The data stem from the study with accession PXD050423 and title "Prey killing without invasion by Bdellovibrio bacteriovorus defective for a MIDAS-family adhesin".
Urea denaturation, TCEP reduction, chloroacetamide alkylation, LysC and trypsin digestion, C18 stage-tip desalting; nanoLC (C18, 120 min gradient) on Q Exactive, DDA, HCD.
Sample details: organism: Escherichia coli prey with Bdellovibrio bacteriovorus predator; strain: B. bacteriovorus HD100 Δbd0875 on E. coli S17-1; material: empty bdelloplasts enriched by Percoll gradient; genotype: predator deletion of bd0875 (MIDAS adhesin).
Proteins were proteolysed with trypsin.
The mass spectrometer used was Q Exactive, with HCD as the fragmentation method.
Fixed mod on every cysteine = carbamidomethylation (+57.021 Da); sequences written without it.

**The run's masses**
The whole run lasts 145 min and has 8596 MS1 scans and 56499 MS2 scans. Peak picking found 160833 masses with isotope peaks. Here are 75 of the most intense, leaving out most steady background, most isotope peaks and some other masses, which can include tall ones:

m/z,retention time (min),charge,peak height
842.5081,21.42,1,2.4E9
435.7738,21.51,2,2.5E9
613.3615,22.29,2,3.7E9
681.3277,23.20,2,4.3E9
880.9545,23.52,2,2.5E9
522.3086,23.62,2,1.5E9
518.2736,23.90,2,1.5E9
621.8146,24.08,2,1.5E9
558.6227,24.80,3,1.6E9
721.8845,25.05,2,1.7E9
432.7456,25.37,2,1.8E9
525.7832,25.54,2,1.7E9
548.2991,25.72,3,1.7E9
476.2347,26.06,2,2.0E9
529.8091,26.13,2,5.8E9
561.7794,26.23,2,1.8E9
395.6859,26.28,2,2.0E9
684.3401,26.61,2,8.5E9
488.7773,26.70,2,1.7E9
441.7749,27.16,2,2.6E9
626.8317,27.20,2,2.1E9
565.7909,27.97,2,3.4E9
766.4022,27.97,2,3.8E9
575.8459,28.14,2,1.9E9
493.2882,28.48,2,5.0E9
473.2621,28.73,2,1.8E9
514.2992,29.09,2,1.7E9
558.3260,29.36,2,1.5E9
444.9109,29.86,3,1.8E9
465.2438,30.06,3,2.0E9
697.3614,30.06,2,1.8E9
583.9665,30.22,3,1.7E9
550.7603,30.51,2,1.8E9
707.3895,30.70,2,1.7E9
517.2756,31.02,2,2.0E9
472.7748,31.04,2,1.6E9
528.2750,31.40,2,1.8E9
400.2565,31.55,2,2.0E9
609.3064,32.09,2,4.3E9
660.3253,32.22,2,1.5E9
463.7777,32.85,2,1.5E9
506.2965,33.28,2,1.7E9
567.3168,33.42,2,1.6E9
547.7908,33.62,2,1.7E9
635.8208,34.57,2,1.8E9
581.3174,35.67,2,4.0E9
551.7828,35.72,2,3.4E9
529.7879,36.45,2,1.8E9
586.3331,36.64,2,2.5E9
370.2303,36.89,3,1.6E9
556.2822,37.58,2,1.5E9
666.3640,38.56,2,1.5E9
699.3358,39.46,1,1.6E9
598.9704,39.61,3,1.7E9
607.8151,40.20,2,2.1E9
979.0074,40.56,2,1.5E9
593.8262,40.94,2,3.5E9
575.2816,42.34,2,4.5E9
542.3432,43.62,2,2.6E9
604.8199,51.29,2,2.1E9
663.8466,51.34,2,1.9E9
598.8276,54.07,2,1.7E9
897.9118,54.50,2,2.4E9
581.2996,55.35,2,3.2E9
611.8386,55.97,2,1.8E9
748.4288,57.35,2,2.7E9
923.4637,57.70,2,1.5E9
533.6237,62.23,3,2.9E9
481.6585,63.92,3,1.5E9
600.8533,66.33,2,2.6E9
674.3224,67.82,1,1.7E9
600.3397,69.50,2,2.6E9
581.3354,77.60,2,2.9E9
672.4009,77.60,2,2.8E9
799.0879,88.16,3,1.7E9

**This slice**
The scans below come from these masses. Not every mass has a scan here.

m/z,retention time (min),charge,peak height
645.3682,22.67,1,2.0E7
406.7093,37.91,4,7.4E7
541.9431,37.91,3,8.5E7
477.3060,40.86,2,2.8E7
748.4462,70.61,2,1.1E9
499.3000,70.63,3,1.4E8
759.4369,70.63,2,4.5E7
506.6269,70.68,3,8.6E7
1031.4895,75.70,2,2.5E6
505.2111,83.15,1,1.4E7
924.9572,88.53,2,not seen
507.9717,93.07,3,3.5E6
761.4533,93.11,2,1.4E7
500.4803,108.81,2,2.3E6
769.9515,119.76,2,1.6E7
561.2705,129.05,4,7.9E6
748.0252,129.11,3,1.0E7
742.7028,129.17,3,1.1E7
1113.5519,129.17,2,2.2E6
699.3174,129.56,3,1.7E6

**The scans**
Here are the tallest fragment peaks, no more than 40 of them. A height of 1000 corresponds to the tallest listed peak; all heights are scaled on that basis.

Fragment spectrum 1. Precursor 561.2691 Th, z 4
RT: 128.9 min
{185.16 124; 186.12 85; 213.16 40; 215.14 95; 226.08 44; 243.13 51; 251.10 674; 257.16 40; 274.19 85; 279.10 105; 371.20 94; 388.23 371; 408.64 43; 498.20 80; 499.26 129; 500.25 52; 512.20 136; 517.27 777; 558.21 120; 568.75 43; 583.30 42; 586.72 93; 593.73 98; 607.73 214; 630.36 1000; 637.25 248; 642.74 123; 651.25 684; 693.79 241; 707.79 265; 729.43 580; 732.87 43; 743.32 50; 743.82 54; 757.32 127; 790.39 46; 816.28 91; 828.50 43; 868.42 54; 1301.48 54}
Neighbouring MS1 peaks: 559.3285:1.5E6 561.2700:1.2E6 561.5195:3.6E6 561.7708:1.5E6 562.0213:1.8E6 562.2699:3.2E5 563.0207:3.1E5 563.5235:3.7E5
ID: DYLDGVDVAEGELVVLENVR plus a calcium ion in place of two protons (+37.947 Da), site not determined
Conf.: high, 90%
Peaks accounted for: 630.36 y5; 517.27 y4; 251.10 a2; 729.43 y6; 388.23 y3; 499.26 y4-18; 185.16 internal-LV-28; 279.10 b2; 215.14 internal-EL-28; 371.20 y3-17; 274.19 y2; 1301.48 b12; 500.25 y4-17; 243.13 internal-EL; 790.39 y14^2; 828.50 y7; 732.87 y13^2; 213.16 internal-LV; 257.16 y2-17

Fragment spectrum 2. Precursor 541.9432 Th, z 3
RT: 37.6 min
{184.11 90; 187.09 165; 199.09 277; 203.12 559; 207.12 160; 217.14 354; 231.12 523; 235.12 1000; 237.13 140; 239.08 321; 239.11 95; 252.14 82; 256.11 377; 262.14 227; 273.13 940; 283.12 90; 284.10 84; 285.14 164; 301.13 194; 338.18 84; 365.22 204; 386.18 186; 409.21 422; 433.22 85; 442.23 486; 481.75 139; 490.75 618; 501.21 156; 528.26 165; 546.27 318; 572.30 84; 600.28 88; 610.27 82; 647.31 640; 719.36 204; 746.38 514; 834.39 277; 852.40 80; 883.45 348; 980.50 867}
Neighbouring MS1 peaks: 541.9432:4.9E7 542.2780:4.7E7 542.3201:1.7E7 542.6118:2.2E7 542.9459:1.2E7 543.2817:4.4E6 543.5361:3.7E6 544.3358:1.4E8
ID: NWVMIPHVTHFDK
Conf.: very high, 99%
Peaks accounted for: 235.12 internal-PH; 273.13 a2; 980.50 y8; 647.31 y5; 490.75 y8^2; 203.12 internal-VM-28; 231.12 internal-VM; 746.38 y6; 442.23 y7^2; 409.21 y3; 883.45 y7; 546.27 y4; 262.14 y2; 719.36 internal-PHVTHF; 301.13 b2; 386.18 internal-THF; 528.26 y4-18; 285.14 internal-HF; 207.12 internal-PH-28; 501.21 internal-THFD; 237.13 internal-HV; 481.75 y8-18^2; 239.11 internal-TH; 283.12 b2-18; 433.22 y7-18^2; 572.30 internal-PHVTH; 284.10 b2-17; 338.18 internal-HVT

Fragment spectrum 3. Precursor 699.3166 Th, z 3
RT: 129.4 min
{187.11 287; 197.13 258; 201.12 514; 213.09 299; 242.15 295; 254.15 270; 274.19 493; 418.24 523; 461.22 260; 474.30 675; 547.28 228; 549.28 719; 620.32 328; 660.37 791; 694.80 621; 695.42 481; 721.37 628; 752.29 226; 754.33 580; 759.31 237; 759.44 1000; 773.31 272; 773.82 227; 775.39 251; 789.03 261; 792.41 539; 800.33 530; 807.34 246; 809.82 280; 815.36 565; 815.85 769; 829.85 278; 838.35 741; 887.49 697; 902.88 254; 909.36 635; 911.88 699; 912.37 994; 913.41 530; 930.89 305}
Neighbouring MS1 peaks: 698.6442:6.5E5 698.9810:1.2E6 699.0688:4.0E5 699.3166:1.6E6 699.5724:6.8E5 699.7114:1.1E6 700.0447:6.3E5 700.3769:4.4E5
ID: TGFYM(+15.99)TGDGLMEN(+0.98)IEVGSR via the M+2 peak
Conf.: very low, 35%
Alternatives: TGFYMTGDGLM(+15.99)ENIEVGSR via the M+3 peak (very low, 20%)
Peaks accounted for, taking the likeliest candidate: 660.37 y6; 418.24 y4; 775.39 y7; 547.28 y5

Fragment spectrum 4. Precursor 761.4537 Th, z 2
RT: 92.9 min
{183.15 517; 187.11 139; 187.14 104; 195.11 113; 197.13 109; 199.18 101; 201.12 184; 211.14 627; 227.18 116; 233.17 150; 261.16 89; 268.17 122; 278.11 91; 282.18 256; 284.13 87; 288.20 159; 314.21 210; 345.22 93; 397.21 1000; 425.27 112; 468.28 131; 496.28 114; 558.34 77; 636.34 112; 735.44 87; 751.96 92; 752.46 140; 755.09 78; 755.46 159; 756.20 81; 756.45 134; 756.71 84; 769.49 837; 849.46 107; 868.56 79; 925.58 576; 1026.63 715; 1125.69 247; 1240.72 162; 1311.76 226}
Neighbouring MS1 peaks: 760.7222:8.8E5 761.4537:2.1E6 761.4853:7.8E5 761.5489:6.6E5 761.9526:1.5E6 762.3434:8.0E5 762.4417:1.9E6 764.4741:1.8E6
ID: (+26.02)-LAADVTGVPTLLVAR
Conf.: high, 85%
Peaks accounted for: 397.21 b4; 769.49 y7; 1026.63 y10; 211.14 b2; 925.58 y9; 183.15 a2; 282.18 b3; 1125.69 y11; 1311.76 y13; 201.12 internal-VT; 1240.72 y12; 752.46 precursor-18^2; 468.28 a5; 227.18 internal-LL; 496.28 b5; 425.27 internal-PTLL; 636.34 b7-18; 197.13 internal-VP; 199.18 internal-LL-28; 868.56 y8

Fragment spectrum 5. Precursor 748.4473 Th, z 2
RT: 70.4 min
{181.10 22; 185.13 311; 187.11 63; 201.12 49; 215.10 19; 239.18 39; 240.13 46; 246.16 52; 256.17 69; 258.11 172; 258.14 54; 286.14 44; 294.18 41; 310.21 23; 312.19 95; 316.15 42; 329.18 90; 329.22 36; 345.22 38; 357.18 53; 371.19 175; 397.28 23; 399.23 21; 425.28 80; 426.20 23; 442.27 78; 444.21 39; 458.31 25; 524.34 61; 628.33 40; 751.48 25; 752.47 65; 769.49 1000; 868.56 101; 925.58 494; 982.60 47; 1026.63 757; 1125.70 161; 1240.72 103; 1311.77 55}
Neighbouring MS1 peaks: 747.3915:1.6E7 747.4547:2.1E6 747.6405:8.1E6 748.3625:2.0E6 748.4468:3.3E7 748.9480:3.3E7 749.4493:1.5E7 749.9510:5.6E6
Relative to scan 4, this peptide measures about 26.01 Da lighter. Recurring here: that scan's y7, y8, y9, y10, y11, y12 and y13. Moved by the same mass: scan 4's b2 to 185.13, b3 to 256.17, b4 to 371.19.
ID: LAADVTGVPTLLVAR
Conf.: very high, 99%
Peaks accounted for: 769.49 y7; 1026.63 y10; 925.58 y9; 185.13 b2; 371.19 b4; 258.11 internal-AAD; 1125.70 y11; 1240.72 y12; 868.56 y8; 312.19 internal-PTL; 256.17 b3; 752.47 y7-17; 187.11 internal-DV-28; 524.34 internal-PTLLV; 1311.77 y13; 258.14 internal-VTG; 357.18 internal-AADV; 246.16 y2; 201.12 internal-VT; 240.13 internal-VTG-18; 286.14 internal-ADV; 316.15 internal-DVT; 294.18 internal-PTL-18; 628.33 b7; 345.22 y3; 458.31 y4; 751.48 y7-18; 397.28 internal-LLVA; 215.10 internal-DV

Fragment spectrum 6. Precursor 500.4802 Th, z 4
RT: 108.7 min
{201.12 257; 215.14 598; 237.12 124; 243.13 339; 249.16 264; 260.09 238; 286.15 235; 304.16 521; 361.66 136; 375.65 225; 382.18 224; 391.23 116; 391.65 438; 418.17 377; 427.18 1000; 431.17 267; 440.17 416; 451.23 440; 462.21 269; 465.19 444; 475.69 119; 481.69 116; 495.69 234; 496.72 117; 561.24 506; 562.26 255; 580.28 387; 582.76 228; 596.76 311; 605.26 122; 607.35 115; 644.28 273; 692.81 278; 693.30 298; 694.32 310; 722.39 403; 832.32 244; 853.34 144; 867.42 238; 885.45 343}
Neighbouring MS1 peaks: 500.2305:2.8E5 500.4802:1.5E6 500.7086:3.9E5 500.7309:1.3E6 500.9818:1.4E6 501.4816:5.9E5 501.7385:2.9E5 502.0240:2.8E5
ID: LESGDLPLEEALNEFER + a calcium ion in place of two protons (+37.947 Da) (site open)
Conf.: low, 40%
Peaks accounted for: 215.14 a2; 304.16 y2; 451.23 y3; 580.28 y4; 243.13 b2; 694.32 y5; 693.30 y11^2 M+1; 692.81 y11^2; 644.28 y10^2; 562.26 y4-18; 260.09 internal-SGD; 286.15 y2-18

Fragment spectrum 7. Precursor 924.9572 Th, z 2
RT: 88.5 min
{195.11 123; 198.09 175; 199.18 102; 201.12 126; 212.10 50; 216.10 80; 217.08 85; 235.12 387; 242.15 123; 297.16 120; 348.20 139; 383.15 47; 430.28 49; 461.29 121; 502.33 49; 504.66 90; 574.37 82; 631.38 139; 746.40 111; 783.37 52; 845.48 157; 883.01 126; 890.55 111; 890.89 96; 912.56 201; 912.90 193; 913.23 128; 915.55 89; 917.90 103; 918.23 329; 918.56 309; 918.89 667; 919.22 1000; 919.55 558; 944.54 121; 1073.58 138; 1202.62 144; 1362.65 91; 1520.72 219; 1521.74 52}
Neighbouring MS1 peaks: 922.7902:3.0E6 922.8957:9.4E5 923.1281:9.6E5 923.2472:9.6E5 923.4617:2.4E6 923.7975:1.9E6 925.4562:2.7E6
ID: GSAIGTCEEVVDELLTR
Conf.: very high, 99%
Peaks accounted for: 1520.72 y13; 198.09 b3-18; 845.48 y7; 1202.62 y10; 631.38 y5; 1073.58 y9; 242.15 internal-AIG; 944.54 y8; 746.40 y6; 1362.65 y11; 216.10 b3; 502.33 y4

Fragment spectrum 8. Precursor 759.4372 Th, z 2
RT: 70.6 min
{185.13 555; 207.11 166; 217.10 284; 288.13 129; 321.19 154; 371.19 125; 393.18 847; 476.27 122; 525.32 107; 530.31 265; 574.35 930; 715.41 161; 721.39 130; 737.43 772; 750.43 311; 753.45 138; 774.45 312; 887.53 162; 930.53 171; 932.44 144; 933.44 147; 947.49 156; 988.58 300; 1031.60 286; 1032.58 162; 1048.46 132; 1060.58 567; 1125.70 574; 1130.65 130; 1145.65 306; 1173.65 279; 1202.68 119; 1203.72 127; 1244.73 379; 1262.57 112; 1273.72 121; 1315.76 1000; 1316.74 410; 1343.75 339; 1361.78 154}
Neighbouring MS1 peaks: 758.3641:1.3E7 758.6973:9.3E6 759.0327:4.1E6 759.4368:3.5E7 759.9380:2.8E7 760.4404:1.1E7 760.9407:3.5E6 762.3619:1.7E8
ID: none found

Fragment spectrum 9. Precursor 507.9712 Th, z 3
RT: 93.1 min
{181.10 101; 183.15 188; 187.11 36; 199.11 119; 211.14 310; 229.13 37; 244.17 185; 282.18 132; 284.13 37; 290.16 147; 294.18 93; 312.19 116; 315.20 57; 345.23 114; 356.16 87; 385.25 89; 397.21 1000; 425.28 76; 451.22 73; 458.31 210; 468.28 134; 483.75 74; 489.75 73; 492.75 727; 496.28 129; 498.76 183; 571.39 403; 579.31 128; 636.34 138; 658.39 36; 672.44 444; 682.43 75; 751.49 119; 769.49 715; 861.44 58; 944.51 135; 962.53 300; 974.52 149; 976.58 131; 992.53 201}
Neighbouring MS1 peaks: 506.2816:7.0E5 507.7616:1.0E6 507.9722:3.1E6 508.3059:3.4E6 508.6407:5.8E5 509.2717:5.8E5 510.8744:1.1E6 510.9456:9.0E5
The same neutral mass as scan 4, at another charge and at about the same time. The peaks in common include scan 4's b2, b3, b4, b5 and y7.
ID: (+26.02)-LAADVTGVPTLLVAR
Conf.: high, 90%
Peaks accounted for: 397.21 b4; 769.49 y7; 672.44 y6; 571.39 y5; 211.14 b2; 458.31 y4; 183.15 a2; 636.34 b7-18; 468.28 a5; 282.18 b3; 496.28 b5; 579.31 b6-18; 199.11 internal-PT; 751.49 y7-18; 312.19 internal-PTL; 345.23 y3; 181.10 internal-PT-18; 294.18 internal-PTL-18; 385.25 y7^2; 425.28 internal-PTLL; 229.13 y2-17

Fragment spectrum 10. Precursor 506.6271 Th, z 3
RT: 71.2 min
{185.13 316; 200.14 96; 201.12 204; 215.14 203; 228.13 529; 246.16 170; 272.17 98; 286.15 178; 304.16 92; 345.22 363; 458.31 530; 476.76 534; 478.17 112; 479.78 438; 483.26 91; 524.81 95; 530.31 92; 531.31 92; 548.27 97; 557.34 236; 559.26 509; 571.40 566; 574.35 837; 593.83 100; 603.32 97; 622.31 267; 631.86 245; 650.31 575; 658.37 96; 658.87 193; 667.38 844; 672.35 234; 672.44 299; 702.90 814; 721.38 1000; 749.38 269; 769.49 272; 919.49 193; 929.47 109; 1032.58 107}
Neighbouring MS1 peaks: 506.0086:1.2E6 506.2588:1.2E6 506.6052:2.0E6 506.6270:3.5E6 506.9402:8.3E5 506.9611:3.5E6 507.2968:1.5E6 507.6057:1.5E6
ID: unknown

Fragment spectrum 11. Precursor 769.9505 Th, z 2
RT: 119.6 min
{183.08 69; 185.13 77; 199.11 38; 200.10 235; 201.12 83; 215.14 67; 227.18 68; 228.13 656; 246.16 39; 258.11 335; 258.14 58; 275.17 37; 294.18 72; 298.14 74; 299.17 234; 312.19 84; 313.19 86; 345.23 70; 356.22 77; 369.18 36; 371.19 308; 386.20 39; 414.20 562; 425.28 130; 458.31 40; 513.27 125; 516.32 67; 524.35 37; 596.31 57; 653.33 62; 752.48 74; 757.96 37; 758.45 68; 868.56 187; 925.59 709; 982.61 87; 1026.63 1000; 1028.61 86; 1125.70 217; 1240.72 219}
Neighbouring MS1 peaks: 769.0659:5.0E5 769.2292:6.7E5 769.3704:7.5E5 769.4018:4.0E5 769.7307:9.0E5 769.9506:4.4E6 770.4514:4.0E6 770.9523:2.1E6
Against scan 5, this peptide measures about 43.01 Da heavier. The peaks in common include scan 5's y2, y3, y4, y8, y9, y10, y11 and y12. Shifted by that mass: that scan's b2 to 228.13, b3 to 299.17, b4 to 414.20.
ID: (+43.01)-LAADVTGVPTLLVAR
Conf.: high, 90%
Peaks accounted for: 1026.63 y10; 925.59 y9; 228.13 b2; 414.20 b4; 258.11 internal-AAD; 299.17 b3; 1240.72 y12; 1125.70 y11; 868.56 y8; 425.28 internal-PTLL; 513.27 b5; 312.19 internal-PTL; 201.12 internal-VT; 294.18 internal-PTL-18; 345.23 y3; 227.18 internal-LL; 215.14 internal-TL; 653.33 b7-18; 258.14 internal-VTG; 596.31 b6-18; 458.31 y4; 386.20 a4; 246.16 y2; 199.11 internal-PT; 524.35 internal-PTLLV

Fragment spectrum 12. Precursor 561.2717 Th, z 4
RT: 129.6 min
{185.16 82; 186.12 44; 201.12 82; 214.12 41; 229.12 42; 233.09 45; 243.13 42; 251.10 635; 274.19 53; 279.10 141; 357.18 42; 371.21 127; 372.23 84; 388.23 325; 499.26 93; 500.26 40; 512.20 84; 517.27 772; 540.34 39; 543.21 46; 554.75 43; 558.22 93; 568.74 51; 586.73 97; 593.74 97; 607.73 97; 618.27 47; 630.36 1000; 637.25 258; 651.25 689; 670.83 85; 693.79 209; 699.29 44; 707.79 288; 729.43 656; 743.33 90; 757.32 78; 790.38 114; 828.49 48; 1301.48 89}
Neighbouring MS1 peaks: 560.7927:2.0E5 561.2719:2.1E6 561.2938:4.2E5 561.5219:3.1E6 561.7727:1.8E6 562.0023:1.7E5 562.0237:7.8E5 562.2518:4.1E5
ID: DYLDGVDVAEGELVVLENVR and a potassium ion in place of a proton (+37.956 Da), position not fixed by the fragments
Conf.: low, 40%
Peaks accounted for: 630.36 y5; 517.27 y4; 729.43 y6; 251.10 a2; 388.23 y3; 279.10 b2; 371.21 y3-17; 499.26 y4-18; 201.12 internal-LD-28; 274.19 y2; 828.49 y7; 186.12 internal-NV-28; 357.18 internal-LEN; 243.13 internal-EL; 229.12 internal-LD; 214.12 internal-NV

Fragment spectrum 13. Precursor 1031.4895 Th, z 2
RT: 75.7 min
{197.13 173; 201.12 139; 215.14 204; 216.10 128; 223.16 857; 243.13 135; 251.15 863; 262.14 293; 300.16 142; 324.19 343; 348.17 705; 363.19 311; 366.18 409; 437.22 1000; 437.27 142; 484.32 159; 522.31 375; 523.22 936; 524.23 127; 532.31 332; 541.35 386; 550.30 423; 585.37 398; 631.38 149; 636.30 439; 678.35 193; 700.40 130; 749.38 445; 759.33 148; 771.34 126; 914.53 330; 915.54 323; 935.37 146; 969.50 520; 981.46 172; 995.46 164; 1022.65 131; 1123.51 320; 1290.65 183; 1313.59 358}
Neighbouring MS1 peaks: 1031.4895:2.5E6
ID: HLDAIQNFGAMDILCTDK
Conf.: very high, 99%
Peaks accounted for: 437.22 b4; 523.22 y4; 251.15 b2; 223.16 a2; 348.17 b3-18; 749.38 y6; 636.30 y5; 550.30 b5; 366.18 b3; 522.31 a5; 1313.59 b12; 1123.51 y10; 363.19 y3; 262.14 y2; 678.35 b6; 995.46 y8; 300.16 internal-LDA

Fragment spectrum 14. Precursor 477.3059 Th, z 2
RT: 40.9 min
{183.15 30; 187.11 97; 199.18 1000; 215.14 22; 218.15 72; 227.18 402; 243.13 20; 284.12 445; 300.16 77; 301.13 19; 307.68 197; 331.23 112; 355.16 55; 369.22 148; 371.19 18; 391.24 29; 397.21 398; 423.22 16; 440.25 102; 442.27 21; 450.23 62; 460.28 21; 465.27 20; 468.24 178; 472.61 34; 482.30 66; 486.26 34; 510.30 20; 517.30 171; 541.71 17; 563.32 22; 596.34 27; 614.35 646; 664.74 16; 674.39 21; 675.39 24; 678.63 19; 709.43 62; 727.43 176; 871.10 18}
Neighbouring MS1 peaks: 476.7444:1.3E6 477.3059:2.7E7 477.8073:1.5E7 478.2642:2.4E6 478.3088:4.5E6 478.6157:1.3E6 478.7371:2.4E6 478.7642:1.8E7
ID: unknown

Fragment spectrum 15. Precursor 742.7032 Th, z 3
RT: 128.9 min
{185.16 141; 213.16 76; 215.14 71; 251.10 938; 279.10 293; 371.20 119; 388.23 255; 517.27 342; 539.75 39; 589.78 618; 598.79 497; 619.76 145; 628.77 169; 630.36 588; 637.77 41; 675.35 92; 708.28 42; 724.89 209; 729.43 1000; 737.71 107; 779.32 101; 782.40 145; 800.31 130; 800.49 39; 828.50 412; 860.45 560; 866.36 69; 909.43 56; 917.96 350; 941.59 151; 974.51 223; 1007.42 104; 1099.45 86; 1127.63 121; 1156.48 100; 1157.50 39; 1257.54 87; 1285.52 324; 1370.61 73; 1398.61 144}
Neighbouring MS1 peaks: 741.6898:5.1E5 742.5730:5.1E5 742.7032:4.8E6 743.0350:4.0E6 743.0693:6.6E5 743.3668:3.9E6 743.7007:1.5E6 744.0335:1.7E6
Against scan 1, the neutral mass is about 15.96 Da lighter. The peaks in common include that scan's b2, y3, y4, y5, y6 and y7. Shifted by that mass, divided by the ion's charge: scan 1's b12 to 1285.52, y13^2 to 724.89, y14^2 to 782.40.
ID: DYLDGVDVAEGELVVLENVR and a sodium ion in place of a proton (+21.982 Da), position not fixed by the fragments
Conf.: high, 90%
Peaks accounted for: 729.43 y6; 251.10 a2; 630.36 y5; 860.45 y16^2; 828.50 y7; 917.96 y17^2; 517.27 y4; 1285.52 b12; 279.10 b2; 388.23 y3; 974.51 y18^2; 724.89 y13^2; 941.59 y8; 782.40 y14^2; 1398.61 b13; 185.16 internal-LV-28; 1127.63 y10; 371.20 y3-17; 1156.48 b11; 675.35 y12^2; 1099.45 b10; 213.16 internal-LV; 1370.61 a13

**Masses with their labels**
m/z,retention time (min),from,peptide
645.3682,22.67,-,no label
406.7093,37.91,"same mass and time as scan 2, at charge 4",NWVMIPHVTHFDK
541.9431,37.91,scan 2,NWVMIPHVTHFDK
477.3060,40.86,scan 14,no label
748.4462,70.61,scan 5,LAADVTGVPTLLVAR
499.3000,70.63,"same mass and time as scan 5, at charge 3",LAADVTGVPTLLVAR
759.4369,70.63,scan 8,no label
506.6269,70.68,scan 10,no label
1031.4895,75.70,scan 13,HLDAIQNFGAMDILCTDK
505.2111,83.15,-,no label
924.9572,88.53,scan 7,GSAIGTCEEVVDELLTR
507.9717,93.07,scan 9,(+26.02)-LAADVTGVPTLLVAR
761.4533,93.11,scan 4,(+26.02)-LAADVTGVPTLLVAR
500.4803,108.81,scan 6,"LESGDLPLEEALNEFER, carrying a calcium ion in place of two protons (+37.947 Da) at an undetermined site (only a guess)"
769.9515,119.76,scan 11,(+43.01)-LAADVTGVPTLLVAR
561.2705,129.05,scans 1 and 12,"DYLDGVDVAEGELVVLENVR, carrying a calcium ion in place of two protons (+37.947 Da) at an undetermined site"
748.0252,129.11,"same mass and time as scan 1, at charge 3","DYLDGVDVAEGELVVLENVR plus a calcium ion in place of two protons (+37.947 Da), site not determined"
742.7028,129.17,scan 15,"DYLDGVDVAEGELVVLENVR, carrying a sodium ion in place of a proton (+21.982 Da) at an undetermined site"
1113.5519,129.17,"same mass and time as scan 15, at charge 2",DYLDGVDVAEGELVVLENVR with a sodium ion in place of a proton (+21.982 Da); the site is not settled
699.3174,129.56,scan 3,TGFYM(+15.99)TGDGLMEN(+0.98)IEVGSR via the M+2 peak (only a guess)